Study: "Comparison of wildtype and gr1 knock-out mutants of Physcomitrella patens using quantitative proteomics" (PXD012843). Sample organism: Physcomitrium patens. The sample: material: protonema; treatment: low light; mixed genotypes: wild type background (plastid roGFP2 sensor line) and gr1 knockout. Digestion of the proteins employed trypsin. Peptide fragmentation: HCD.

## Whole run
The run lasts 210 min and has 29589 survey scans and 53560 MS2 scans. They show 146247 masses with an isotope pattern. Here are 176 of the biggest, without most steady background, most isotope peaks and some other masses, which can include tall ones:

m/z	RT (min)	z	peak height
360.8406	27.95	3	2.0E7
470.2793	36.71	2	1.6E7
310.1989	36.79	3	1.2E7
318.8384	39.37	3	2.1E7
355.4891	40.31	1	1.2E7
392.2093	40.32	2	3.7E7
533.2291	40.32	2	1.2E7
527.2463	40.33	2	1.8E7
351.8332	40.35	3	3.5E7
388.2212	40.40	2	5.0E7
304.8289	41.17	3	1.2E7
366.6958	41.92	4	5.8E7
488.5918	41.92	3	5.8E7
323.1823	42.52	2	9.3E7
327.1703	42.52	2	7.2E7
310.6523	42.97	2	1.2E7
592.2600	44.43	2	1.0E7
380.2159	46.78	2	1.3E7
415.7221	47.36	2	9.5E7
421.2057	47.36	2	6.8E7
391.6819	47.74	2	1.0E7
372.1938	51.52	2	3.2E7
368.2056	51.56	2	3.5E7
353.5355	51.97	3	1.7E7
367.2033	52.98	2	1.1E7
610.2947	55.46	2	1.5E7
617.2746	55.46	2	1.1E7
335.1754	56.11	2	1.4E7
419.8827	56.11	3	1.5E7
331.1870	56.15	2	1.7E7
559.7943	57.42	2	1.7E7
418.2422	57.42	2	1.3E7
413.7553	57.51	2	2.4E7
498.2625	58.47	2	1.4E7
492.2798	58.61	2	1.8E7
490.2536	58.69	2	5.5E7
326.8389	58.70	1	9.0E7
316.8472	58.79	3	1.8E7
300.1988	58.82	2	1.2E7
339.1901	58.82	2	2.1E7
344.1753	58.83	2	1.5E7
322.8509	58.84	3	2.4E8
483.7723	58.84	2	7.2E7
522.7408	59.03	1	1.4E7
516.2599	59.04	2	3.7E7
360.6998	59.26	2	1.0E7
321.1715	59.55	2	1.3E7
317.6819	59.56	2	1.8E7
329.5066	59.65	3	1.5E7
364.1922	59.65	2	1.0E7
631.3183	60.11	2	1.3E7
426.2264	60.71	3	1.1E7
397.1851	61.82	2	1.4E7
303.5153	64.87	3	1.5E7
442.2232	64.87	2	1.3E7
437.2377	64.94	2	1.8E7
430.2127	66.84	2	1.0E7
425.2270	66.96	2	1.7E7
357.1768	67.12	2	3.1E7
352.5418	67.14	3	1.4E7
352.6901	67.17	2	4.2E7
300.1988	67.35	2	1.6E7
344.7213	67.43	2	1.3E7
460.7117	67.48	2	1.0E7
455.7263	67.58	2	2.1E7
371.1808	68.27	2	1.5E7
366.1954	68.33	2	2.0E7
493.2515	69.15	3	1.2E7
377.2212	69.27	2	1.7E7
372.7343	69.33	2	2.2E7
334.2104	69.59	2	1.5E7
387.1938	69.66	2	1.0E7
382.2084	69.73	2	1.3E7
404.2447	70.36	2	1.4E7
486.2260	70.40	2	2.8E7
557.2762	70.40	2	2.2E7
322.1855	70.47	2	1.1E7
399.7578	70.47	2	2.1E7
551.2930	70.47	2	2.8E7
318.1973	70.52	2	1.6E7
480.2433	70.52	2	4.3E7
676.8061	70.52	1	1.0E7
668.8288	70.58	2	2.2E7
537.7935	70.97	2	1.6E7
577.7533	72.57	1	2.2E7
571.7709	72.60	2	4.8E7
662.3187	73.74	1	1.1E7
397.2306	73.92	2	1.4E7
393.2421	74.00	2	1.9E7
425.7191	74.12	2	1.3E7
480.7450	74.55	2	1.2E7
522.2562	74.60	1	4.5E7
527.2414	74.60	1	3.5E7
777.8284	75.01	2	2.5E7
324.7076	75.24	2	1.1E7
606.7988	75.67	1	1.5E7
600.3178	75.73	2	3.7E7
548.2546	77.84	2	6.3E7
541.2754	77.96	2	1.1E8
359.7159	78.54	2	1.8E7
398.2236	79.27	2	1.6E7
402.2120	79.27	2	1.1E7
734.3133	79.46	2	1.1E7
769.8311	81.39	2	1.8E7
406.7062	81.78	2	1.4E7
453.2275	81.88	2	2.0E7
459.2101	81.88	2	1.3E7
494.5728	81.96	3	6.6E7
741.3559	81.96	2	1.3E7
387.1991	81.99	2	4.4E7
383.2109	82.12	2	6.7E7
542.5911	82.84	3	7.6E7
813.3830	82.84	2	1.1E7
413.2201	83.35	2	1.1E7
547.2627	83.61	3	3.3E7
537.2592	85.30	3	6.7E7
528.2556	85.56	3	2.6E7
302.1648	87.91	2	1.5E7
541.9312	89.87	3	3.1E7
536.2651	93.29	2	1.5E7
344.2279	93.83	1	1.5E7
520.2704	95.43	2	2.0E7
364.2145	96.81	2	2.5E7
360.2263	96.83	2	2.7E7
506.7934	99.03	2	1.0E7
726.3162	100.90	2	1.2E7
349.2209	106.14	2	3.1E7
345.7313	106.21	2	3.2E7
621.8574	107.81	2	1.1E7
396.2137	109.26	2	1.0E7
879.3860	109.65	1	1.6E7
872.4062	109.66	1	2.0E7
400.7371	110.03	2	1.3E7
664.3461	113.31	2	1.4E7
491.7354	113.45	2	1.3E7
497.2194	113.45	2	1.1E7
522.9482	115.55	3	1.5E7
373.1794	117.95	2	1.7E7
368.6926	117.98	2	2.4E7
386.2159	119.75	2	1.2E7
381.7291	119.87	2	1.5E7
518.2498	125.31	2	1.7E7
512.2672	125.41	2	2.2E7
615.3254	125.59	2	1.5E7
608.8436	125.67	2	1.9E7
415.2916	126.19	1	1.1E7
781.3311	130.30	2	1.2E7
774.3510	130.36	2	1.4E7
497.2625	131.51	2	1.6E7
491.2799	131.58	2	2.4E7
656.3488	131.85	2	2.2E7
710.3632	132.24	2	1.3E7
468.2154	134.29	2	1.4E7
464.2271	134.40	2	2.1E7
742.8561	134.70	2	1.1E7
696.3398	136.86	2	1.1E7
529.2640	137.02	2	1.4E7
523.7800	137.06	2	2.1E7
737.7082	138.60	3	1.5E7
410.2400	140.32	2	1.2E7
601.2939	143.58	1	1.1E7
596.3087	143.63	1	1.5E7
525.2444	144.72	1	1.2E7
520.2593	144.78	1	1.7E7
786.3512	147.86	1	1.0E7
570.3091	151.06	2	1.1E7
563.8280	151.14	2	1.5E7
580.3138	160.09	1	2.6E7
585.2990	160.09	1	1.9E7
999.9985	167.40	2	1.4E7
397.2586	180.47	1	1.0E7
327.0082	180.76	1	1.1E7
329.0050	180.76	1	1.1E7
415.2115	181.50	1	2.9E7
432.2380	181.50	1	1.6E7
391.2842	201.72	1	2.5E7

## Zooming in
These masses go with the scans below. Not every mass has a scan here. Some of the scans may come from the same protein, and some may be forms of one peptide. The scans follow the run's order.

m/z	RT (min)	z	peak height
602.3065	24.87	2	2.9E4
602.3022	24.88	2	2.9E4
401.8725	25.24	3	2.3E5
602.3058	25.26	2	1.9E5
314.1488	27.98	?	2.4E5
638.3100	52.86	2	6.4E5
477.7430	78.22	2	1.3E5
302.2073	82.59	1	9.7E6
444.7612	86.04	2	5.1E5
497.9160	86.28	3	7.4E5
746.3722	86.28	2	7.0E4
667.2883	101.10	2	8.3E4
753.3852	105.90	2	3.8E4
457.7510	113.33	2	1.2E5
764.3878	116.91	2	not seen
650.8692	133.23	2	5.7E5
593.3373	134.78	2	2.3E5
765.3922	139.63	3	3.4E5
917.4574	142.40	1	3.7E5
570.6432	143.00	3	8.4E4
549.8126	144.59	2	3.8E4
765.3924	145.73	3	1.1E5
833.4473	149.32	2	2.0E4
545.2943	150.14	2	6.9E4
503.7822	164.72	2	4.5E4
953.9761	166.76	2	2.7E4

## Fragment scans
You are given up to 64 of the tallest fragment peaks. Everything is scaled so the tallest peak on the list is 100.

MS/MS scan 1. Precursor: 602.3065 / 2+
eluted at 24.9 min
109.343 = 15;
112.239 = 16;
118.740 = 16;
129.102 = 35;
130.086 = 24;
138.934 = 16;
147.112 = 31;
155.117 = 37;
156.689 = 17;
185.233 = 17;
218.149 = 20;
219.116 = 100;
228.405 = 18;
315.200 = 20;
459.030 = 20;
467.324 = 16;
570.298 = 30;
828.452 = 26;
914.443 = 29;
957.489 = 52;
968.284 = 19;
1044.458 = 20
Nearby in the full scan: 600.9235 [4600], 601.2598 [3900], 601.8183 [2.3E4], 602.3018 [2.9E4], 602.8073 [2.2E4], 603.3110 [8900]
Ranking: {"M[Oxidation]VEGNDVKPAK": "almost certain, 99%"}
From: Uncharacterized protein (LOC112276417, A9SPH7)
Interpreted peaks: 129.10: y1-H2O, 130.09: y1-NH3, 147.11: y1, 218.15: y2, 219.12: a2, 315.20: y3, 828.45: y8, 957.49: y9

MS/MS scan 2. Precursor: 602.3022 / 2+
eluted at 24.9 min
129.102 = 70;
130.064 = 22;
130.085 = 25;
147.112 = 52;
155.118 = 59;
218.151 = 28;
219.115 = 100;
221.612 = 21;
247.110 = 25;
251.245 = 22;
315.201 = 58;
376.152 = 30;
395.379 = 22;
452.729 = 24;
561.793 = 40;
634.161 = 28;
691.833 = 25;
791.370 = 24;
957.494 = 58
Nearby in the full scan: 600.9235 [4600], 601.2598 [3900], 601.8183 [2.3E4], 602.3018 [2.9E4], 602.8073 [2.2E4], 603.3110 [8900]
Same precursor as scan 1 and at about the same time. Shared peaks include that scan's y1, y2, y3 and y9.
Ranking: {"M[Oxidation]VEGNDVKPAK": "highly likely, 90%"}
From: Uncharacterized protein (LOC112276417, A9SPH7)
Interpreted peaks: 129.10: y1-H2O, 130.09: y1-NH3, 147.11: y1, 218.15: y2, 219.12: a2, 247.11: b2, 315.20: y3, 376.15: b3, 957.49: y9

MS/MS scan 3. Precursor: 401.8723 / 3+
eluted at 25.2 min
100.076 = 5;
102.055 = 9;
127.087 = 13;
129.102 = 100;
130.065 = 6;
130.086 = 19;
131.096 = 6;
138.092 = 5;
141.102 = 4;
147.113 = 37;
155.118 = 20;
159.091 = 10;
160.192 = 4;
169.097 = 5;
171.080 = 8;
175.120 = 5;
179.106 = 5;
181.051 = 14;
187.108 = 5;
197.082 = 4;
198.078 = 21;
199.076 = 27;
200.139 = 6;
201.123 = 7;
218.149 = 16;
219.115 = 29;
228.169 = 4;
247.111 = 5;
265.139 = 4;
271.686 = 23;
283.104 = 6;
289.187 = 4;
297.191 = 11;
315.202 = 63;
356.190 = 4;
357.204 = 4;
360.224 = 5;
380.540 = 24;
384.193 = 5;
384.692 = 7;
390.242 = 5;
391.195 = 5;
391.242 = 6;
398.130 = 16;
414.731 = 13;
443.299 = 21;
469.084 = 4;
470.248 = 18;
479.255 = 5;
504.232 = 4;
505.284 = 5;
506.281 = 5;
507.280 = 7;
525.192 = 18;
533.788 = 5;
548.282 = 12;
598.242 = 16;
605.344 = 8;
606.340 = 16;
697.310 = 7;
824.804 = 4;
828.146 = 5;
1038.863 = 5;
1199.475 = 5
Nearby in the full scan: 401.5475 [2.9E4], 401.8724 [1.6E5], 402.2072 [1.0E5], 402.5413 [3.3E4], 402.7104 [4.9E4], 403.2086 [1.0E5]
Same neutral mass as scan 1, at another charge and at about the same time. The peaks in common include that scan's y1, y2 and y3.
Ranking: {"M[Oxidation]VEGNDVKPAK": "almost certain, 99%"}
From: Uncharacterized protein (LOC112276417, A9SPH7)
Interpreted peaks: 102.06: immonium E, 129.10: y1-H2O, 130.09: y1-NH3, 147.11: y1, 200.14: y2-H2O, 201.12: y2-NH3, 218.15: y2, 219.12: a2, 247.11: b2, 271.69: y5²⁺, 297.19: y3-H2O, 315.20: y3, 380.54: parent-CH4SO³⁺, 414.73: y8²⁺, 443.30: y4, 470.25: y9-H2O²⁺, 479.26: y9²⁺, 598.24: b6-CH4SO, 697.31: b7-CH4SO

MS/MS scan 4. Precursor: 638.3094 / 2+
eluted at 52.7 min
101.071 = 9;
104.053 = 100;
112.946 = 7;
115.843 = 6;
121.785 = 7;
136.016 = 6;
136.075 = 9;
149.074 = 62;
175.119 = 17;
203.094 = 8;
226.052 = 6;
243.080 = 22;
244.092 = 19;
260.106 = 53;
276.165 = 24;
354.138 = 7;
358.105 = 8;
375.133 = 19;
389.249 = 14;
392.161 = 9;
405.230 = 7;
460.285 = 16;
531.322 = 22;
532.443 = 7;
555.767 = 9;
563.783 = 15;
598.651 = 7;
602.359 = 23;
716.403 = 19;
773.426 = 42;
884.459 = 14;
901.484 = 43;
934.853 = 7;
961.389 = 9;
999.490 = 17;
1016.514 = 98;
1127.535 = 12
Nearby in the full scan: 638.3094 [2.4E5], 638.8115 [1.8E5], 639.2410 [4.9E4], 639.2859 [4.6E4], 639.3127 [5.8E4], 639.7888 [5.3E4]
Ranking: {"MQDQGNAAAITR": "almost certain, 99%"}
From: Uncharacterized protein (LOC112276417, A9SPH7)
Interpreted peaks: 101.07: immonium Q, 104.05: immonium M, 175.12: y1, 243.08: b2-NH3, 244.09: int QD, 260.11: b2, 276.17: y2, 358.11: b3-NH3, 375.13: b3, 389.25: y3, 460.29: y4, 531.32: y5, 563.78: y11-H2O²⁺, 602.36: y6, 716.40: y7, 773.43: y8, 884.46: y9-NH3, 901.48: y9, 999.49: y10-NH3, 1016.51: y10, 1127.54: y11-NH3

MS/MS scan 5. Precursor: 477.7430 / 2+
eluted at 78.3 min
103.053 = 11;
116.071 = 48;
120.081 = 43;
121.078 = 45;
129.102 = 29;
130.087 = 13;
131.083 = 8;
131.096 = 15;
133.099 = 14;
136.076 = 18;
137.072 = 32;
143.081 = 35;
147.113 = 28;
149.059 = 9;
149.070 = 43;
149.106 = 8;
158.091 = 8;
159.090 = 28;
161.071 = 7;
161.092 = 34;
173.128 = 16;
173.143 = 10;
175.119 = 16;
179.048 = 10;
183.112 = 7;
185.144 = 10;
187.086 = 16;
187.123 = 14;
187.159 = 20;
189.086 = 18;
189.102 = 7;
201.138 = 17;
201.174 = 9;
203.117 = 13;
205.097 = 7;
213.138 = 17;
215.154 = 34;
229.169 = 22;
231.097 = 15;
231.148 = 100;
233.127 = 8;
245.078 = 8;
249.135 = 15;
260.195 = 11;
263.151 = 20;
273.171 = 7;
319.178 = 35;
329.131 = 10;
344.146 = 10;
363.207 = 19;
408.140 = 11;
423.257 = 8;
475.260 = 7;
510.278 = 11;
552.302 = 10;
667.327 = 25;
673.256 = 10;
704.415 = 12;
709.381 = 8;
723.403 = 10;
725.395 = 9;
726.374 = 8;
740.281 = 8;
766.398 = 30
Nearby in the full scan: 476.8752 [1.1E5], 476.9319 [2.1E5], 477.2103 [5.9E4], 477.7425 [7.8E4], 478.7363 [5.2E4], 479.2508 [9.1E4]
Ranking: {"STVDEYIK": "almost certain, 99%"}
From: methionine--tRNA ligase (LOC112290506, A9SRC9)
Interpreted peaks: 129.10: y1-H2O, 130.09: y1-NH3, 136.08: immonium Y, 147.11: y1, 161.09: a2, 189.09: b2, 260.20: y2, 423.26: y3, 552.30: y4, 667.33: y5, 766.40: y6

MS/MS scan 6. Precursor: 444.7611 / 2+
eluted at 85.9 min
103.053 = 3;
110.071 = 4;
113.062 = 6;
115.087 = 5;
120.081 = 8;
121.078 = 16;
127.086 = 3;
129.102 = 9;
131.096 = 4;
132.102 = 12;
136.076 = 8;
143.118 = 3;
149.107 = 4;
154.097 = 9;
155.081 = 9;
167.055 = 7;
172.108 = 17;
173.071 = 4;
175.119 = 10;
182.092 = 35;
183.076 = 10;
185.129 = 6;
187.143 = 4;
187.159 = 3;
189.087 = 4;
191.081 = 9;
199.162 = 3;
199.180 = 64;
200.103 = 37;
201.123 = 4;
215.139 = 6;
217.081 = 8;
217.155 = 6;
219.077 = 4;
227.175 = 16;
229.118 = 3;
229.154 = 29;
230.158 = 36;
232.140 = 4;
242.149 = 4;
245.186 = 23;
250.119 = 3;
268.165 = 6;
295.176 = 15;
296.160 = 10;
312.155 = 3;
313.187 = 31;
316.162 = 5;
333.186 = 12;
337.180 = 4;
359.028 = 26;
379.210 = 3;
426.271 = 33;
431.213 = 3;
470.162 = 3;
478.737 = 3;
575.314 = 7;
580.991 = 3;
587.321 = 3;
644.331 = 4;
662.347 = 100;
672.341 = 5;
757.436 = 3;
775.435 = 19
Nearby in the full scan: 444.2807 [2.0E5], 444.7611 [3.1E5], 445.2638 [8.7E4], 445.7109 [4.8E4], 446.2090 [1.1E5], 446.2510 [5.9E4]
Ranking: {"ILSEITGR": "almost certain, 99%"}
From: ATP-dependent Clp protease proteolytic subunit (LOC112293411, A0A7I4B4G7)
Interpreted peaks: 175.12: y1, 199.18: a2, 227.18: b2, 232.14: y2, 316.16: y3-NH3, 333.19: y3, 379.21: y7-H2O²⁺, 431.21: int SEIT, 575.31: y5, 644.33: y6-H2O, 662.35: y6, 775.44: y7

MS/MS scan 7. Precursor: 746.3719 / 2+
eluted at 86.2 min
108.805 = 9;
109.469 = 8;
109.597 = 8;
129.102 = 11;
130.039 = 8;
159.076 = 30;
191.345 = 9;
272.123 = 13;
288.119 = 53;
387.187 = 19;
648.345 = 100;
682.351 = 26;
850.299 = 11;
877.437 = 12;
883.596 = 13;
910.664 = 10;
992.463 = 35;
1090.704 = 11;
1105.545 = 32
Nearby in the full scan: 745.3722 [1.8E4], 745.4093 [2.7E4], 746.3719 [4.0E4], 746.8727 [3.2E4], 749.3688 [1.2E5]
Ranking: {"TGEVIDSAEEWKK": "highly likely, 90%"}
From: KOW domain-containing protein (LOC112286613, A0A2K1K2M0)
Interpreted peaks: 129.10: y1-H2O, 159.08: b2, 288.12: b3, 387.19: b4, 877.44: y7, 992.46: y8, 1105.55: y9

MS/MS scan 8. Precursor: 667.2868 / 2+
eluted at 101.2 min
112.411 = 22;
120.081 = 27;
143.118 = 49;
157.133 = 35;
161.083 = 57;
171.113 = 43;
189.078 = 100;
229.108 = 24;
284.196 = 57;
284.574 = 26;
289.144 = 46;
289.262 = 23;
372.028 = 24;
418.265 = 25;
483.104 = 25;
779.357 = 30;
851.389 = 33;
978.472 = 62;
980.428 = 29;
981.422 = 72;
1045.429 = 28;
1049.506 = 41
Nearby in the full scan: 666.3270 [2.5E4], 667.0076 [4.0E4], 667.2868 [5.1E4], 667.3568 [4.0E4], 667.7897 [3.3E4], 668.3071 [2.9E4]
Ranking: unidentified

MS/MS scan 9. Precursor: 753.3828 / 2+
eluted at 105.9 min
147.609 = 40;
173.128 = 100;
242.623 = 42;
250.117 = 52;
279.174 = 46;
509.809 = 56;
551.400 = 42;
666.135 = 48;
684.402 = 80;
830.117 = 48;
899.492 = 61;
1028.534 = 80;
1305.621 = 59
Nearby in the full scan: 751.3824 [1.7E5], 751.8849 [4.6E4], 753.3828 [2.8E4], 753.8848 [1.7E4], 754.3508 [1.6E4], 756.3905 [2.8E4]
Ranking: {"TVNYENTPIAVER": "highly likely, 90%"}
From: SAC domain-containing protein (PHYPA_005598, A0A2K1KLQ1)
Interpreted peaks: 173.13: a2, 684.40: y6, 899.49: y8, 1028.53: y9, 1305.62: y11

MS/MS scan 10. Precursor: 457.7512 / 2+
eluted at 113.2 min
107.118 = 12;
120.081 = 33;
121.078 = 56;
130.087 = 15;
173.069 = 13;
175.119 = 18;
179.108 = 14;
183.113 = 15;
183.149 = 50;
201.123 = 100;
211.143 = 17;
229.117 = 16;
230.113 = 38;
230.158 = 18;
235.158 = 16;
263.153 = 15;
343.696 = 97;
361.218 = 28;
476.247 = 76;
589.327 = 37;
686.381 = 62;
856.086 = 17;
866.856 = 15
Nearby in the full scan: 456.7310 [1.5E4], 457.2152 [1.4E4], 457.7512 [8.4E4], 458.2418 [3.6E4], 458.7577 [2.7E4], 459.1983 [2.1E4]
Ranking: {"DLPLDVSR": "almost certain, 99%"}
From: methionine--tRNA ligase (LOC112290506, A9SRC9)
Interpreted peaks: 175.12: y1, 183.15: int LP-CO, 201.12: a2, 211.14: int LP, 229.12: b2, 230.11: y4-NH3²⁺, 343.70: y6²⁺, 361.22: y3, 476.25: y4, 589.33: y5, 686.38: y6

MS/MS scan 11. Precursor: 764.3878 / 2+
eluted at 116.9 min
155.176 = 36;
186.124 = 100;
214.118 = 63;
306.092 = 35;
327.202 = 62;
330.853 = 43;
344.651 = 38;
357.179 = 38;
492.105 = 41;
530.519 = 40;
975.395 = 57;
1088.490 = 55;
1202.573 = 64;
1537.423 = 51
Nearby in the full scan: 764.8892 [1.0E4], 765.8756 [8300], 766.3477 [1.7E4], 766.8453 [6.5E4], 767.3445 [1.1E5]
Ranking: {"NVILIDESNPEER": "highly likely, 90%"}
From: Spermatogenesis-associated protein 20-like TRX domain-containing protein (LOC112280049, A0A7I4D8I7)
Interpreted peaks: 186.12: a2, 214.12: b2, 327.20: b3, 975.40: y8, 1088.49: y9

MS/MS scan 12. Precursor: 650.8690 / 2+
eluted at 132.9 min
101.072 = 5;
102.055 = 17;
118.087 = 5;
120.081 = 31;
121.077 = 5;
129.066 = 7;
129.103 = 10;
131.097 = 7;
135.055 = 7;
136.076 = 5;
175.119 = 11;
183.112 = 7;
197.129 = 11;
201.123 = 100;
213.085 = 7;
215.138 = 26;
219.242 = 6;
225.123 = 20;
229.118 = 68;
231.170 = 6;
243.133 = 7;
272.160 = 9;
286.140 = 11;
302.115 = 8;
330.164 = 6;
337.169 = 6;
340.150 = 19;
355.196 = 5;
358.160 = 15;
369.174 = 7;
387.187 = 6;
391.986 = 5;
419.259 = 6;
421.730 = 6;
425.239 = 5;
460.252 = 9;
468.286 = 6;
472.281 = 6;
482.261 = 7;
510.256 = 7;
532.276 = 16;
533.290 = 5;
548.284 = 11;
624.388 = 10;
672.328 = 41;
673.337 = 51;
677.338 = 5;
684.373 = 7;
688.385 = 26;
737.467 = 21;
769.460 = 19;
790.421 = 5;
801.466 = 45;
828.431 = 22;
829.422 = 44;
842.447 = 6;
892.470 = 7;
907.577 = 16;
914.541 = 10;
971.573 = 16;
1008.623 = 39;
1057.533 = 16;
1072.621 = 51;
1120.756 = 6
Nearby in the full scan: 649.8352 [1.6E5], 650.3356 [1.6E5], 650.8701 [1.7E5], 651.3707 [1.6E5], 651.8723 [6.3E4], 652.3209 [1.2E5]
Ranking: {"VETGIIRPGM[Oxidation]LV": "almost certain, 99%"}
From: Elongation factor 1-alpha (LOC112288692, A9SA16)
Interpreted peaks: 102.06: immonium E, 118.09: y1, 201.12: a2, 229.12: b2, 231.17: y2, 272.16: int TGI, 302.12: int PGM[Oxidation], 330.16: b3, 369.17: b4-H2O, 387.19: b4, 425.24: b8-NH3²⁺, 482.26: b5-H2O, 532.28: y5, 688.39: y6, 737.47: y7-CH4SO, 769.46: b7, 801.47: y7, 907.58: y9-CH4SO, 914.54: y8, 971.57: y9, 1008.62: y10-CH4SO, 1072.62: y10

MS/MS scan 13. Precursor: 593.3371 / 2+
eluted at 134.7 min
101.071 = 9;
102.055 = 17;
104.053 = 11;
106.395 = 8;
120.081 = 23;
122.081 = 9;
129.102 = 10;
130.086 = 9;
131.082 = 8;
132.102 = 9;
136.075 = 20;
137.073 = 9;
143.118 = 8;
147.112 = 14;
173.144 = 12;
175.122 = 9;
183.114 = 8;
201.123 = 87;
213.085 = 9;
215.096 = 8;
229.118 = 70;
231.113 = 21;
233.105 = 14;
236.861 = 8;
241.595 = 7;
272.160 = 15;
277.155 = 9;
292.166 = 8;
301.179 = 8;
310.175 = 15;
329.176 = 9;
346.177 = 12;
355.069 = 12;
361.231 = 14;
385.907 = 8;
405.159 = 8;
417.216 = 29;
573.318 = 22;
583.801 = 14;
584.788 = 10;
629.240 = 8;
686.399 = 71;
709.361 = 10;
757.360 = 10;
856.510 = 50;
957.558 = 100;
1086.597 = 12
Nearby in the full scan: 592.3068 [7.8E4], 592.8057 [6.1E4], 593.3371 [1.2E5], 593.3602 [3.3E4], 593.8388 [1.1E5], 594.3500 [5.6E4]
Against scan 12, this peptide measures about 115.06 Da lighter. Recurring here: scan 12's b2. Shifted by that mass: that scan's y5 to 417.22 (y4 here), y6 to 573.32 (y5 here), y7 to 686.40 (y6 here), y9 to 856.51 (y8 here), y10 to 957.56 (y9 here).
Ranking: {"VETGIIRPGML": "almost certain, 99%"}
From: Elongation factor 1-alpha (LOC112288692, A9SA16)
Interpreted peaks: 102.06: immonium E, 104.05: immonium M, 132.10: y1, 201.12: a2, 229.12: b2, 272.16: int TGI, 417.22: y4, 573.32: y5, 686.40: y6, 856.51: y8, 957.56: y9, 1086.60: y10

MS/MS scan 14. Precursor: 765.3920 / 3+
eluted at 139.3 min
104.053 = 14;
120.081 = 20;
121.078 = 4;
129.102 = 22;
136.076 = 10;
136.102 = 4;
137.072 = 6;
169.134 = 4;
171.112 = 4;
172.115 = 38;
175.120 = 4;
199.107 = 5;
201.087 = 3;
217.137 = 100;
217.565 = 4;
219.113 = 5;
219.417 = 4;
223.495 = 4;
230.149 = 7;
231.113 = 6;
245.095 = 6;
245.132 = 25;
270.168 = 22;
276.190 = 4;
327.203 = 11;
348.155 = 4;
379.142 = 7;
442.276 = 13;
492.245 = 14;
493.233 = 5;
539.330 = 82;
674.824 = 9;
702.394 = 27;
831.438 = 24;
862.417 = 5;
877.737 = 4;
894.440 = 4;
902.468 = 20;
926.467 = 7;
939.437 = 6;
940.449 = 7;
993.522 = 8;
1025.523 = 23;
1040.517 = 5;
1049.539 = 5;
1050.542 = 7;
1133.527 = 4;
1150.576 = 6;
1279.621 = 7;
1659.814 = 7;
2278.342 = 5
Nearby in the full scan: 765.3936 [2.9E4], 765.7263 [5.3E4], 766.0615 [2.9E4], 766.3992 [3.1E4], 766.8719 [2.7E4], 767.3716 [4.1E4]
Ranking: {"MIPTKPM[Oxidation]TVETFAEYPPLGR": "almost certain, 99%"}
From: Elongation factor 1-alpha (LOC112288692, A9SA16)
Interpreted peaks: 104.05: immonium M, 120.08: immonium F, 136.08: immonium Y, 171.11: int LG, 175.12: y1, 199.11: int PT, 201.09: int AE, 217.14: a2, 219.11: int FA, 230.15: int TK, 245.10: int PM[Oxidation], 245.13: b2, 270.17: y5²⁺, 327.20: int PTK, 348.16: int FAE, 442.28: y4, 539.33: y5, 702.39: y6, 831.44: y7, 862.42: y15²⁺, 902.47: y8, 926.47: y16²⁺, 993.52: y18-CH4SO²⁺, 1025.52: y18²⁺, 1049.54: y9, 1150.58: y10, 1279.62: y11

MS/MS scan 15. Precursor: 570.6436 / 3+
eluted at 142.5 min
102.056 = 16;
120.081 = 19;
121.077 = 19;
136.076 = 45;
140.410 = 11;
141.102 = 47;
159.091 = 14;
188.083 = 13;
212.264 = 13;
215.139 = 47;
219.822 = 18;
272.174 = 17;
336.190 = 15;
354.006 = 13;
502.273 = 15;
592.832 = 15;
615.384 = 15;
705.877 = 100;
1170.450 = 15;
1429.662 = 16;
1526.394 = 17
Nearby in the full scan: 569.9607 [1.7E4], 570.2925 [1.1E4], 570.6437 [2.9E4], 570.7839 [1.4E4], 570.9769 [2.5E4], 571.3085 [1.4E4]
Ranking: unassigned

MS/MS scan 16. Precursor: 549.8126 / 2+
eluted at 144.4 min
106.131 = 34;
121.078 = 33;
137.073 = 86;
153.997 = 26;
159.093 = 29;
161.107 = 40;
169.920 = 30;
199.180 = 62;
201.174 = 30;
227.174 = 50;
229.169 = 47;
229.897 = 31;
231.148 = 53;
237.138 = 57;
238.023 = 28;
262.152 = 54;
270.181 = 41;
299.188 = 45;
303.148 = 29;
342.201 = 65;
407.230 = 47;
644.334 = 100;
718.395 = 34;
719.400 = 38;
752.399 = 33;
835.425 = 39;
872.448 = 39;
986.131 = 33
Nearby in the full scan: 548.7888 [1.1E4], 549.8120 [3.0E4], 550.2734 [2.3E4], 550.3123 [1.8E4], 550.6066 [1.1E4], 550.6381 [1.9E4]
Ranking: {"LIDLPGIDSR": "more likely than not, 65%", "LIDLPGLDSR": "less likely, 25%"}
From: a variant or close relative of dynamin GTPase (LOC112295339, A0A2K1J1S6)
Interpreted peaks under the best match: 199.18: a2, 227.17: b2, 262.15: y2, 342.20: b3, 644.33: y6, 872.45: y8

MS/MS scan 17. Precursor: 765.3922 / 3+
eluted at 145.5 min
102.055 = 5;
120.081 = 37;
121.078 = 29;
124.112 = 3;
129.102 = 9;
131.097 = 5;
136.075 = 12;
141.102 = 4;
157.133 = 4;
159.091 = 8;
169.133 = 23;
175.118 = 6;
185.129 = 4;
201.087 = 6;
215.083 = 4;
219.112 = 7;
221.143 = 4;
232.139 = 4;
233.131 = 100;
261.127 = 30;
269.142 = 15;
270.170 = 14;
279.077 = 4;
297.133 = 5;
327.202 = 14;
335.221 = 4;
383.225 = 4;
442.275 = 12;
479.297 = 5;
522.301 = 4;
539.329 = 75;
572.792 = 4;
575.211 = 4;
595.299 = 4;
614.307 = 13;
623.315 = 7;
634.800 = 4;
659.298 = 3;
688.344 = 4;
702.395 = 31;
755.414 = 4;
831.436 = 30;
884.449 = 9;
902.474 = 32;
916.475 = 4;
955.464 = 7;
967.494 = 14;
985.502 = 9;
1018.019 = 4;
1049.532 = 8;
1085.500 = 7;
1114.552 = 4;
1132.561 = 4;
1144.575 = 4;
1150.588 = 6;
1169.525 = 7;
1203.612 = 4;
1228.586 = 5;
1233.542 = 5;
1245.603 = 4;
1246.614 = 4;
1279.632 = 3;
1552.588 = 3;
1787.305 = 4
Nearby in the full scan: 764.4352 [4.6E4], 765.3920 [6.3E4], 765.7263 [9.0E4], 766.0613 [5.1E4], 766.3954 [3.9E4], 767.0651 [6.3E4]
The same precursor as scan 14, but 6 min later. A modification may sit on another residue here, which would move the fragments between the two sites. Shared peaks include that scan's y5, y5²⁺, y6, y7, y8, y9, y10 and y11.
Ranking: {"M[Oxidation]IPTKPMTVETFAEYPPLGR": "highly likely, 95%"}
From: Elongation factor 1-alpha (LOC112288692, A9SA16)
Interpreted peaks: 102.06: immonium E, 120.08: immonium F, 136.08: immonium Y, 175.12: y1, 201.09: int AE, 219.11: int FA, 232.14: y2, 233.13: a2, 261.13: b2, 270.17: y5²⁺, 327.20: int PTK, 442.28: y4, 522.30: y5-NH3, 539.33: y5, 572.79: b10²⁺, 614.31: b11-H2O²⁺, 623.32: b11²⁺, 688.34: b12-NH3²⁺, 702.40: y6, 831.44: y7, 902.47: y8, 916.48: b8, 1049.53: y9, 1144.58: b10, 1150.59: y10, 1228.59: b11-NH3, 1279.63: y11

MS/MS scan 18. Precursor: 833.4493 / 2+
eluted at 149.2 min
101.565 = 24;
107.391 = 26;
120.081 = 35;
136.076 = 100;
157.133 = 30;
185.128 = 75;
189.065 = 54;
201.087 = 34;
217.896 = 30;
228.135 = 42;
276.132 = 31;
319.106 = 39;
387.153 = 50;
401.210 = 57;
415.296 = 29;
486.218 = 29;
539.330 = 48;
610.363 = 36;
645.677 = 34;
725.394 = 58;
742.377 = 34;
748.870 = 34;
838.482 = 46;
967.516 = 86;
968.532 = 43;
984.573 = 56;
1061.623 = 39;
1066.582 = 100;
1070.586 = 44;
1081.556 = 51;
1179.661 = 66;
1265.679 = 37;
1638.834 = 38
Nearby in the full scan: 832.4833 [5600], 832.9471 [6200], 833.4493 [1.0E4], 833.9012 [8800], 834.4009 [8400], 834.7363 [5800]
Ranking: {"DATIAINELPQVPER": "highly likely, 90%", "AEGEVIVEDIAPGPLR with an M+1 precursor": "less likely, 5%"}
From: ATP-dependent Clp protease proteolytic subunit (LOC112293411, A0A7I4B4G7)
Interpreted peaks under the best match: 401.21: b4, 725.39: y6, 838.48: y7, 967.52: y8, 1081.56: y9, 1265.68: b12

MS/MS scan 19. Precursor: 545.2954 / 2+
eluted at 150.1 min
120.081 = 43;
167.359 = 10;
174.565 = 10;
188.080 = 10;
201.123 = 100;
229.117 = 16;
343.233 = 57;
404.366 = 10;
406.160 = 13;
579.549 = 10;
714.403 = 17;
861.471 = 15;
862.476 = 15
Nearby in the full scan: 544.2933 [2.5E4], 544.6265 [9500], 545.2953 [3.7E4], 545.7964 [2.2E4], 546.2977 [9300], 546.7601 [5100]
Ranking: {"DIFEEIPVK": "highly likely, 90%"}
From: Eukaryotic translation initiation factor 3 subunit H (LOC112277620, A0A7I4CZP8)
Interpreted peaks: 120.08: immonium F, 201.12: a2, 229.12: b2, 343.23: y3, 406.16: int FEE, 714.40: y6, 861.47: y7, 862.48: y7 13C

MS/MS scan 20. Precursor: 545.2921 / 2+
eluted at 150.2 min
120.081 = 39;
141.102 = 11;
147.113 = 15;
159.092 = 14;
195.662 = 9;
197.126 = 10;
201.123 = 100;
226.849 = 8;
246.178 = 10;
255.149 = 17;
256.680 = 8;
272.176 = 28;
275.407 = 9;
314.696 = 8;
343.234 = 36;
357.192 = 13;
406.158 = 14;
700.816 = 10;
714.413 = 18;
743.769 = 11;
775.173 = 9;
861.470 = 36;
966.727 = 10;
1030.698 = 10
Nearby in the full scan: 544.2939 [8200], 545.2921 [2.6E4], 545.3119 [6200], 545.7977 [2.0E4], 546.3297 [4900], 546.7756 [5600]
Ranking: {"DIFEEIPVK": "highly likely, 90%"}
From: Eukaryotic translation initiation factor 3 subunit H (LOC112277620, A0A7I4CZP8)
Interpreted peaks: 120.08: immonium F, 147.11: y1, 197.13: int PV, 201.12: a2, 246.18: y2, 343.23: y3, 406.16: int FEE, 861.47: y7

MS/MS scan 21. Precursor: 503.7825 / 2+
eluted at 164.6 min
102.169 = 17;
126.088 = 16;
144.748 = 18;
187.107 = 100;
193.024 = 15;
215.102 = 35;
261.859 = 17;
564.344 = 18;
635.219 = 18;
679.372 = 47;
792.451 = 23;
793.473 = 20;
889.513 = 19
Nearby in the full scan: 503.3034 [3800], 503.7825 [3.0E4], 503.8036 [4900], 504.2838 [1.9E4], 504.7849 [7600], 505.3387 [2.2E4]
Ranking: {"DVLDYLIR": "highly likely, 90%"}
From: Spermatogenesis-associated protein 20-like TRX domain-containing protein (LOC112280049, A0A7I4D8I7)
Interpreted peaks: 187.11: a2, 215.10: b2, 564.34: y4, 679.37: y5, 792.45: y6

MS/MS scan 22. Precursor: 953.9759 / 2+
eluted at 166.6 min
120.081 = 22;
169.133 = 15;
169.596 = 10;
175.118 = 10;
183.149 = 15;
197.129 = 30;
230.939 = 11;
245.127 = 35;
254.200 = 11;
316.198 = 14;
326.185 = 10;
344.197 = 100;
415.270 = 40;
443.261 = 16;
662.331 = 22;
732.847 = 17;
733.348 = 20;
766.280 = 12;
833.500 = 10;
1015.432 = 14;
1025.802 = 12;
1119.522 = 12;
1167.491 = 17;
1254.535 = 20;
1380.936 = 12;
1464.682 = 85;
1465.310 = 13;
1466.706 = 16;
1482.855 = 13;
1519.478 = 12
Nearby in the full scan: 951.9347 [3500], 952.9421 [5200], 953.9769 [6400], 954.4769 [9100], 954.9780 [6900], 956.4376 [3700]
Ranking: {"VPFVPISGFEGDNMIER": "highly likely, 90%"}
From: Elongation factor 1-alpha (LOC112288692, A9SA16)
Interpreted peaks: 120.08: immonium F, 169.13: a2, 175.12: y1, 197.13: b2, 245.13: int PF, 316.20: a3, 326.19: b3-H2O, 344.20: b3, 415.27: a4, 443.26: b4, 662.33: y5, 732.85: y13²⁺, 733.35: y13²⁺ 13C, 1167.49: y10, 1254.54: y11, 1464.68: y13

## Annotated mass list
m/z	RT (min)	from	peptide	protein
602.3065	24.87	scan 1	M[Oxidation]VEGNDVKPAK	Uncharacterized protein (A9SPH7)
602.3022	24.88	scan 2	M[Oxidation]VEGNDVKPAK	Uncharacterized protein (A9SPH7)
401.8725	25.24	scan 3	M[Oxidation]VEGNDVKPAK	Uncharacterized protein (A9SPH7)
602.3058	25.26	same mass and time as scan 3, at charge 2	M[Oxidation]VEGNDVKPAK	Uncharacterized protein (A9SPH7)
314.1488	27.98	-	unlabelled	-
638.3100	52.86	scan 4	MQDQGNAAAITR	Uncharacterized protein (A9SPH7)
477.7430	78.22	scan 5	STVDEYIK	methionine--tRNA ligase (A9SRC9)
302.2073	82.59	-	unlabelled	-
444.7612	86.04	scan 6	ILSEITGR	ATP-dependent Clp protease proteolytic subunit (A0A7I4B4G7)
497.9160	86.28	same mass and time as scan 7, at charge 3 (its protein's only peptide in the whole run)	TGEVIDSAEEWKK	KOW domain-containing protein (A0A2K1K2M0) (rests on one peptide)
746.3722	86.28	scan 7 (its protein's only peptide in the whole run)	TGEVIDSAEEWKK	KOW domain-containing protein (A0A2K1K2M0) (rests on one peptide)
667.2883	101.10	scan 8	unlabelled	-
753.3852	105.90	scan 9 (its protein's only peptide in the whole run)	TVNYENTPIAVER	SAC domain-containing protein (A0A2K1KLQ1) (rests on one peptide)
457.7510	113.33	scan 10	DLPLDVSR	methionine--tRNA ligase (A9SRC9)
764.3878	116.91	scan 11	NVILIDESNPEER	Spermatogenesis-associated protein 20-like TRX domain-containing protein (A0A7I4D8I7)
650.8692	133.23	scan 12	VETGIIRPGM[Oxidation]LV	Elongation factor 1-alpha (A9SA16)
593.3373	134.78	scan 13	VETGIIRPGML	Elongation factor 1-alpha (A9SA16)
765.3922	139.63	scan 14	MIPTKPM[Oxidation]TVETFAEYPPLGR	Elongation factor 1-alpha (A9SA16)
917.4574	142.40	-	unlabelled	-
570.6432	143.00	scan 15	unlabelled	-
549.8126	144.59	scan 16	LIDLPGIDSR (I or L uncertain)	a variant or close relative of dynamin GTPase (A0A2K1J1S6)
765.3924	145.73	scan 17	M[Oxidation]IPTKPMTVETFAEYPPLGR	Elongation factor 1-alpha (A9SA16)
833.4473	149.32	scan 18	DATIAINELPQVPER	ATP-dependent Clp protease proteolytic subunit (A0A7I4B4G7)
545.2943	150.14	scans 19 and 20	DIFEEIPVK	Eukaryotic translation initiation factor 3 subunit H (A0A7I4CZP8)
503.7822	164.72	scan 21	DVLDYLIR	Spermatogenesis-associated protein 20-like TRX domain-containing protein (A0A7I4D8I7)
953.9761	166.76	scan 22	VPFVPISGFEGDNMIER	Elongation factor 1-alpha (A9SA16)

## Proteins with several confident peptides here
- Scans 1, 2, 3 and 4: 2 peptides of Uncharacterized protein (LOC112276417, A9SPH7). These scans cover residues 193-204 and 353-363 of its 368 residues.
- Scans 5 and 10: 2 peptides of methionine--tRNA ligase (LOC112290506, A9SRC9). These scans cover residues 458-465 and 645-652 of its 811 residues.
- Scans 6 and 18: 2 peptides of ATP-dependent Clp protease proteolytic subunit (LOC112293411, A0A7I4B4G7). These scans cover residues 230-237 and 270-284 of its 312 residues.
- Scans 11 and 21: 2 peptides of Spermatogenesis-associated protein 20-like TRX domain-containing protein (LOC112280049, A0A7I4D8I7). These scans cover residues 396-403 and 768-780 of its 908 residues.
- Scans 12, 13, 14, 17 and 22: 4 peptides of Elongation factor 1-alpha (LOC112288692, A9SA16). These scans cover residues 188-204, 255-266 and 392-411 of its 447 residues.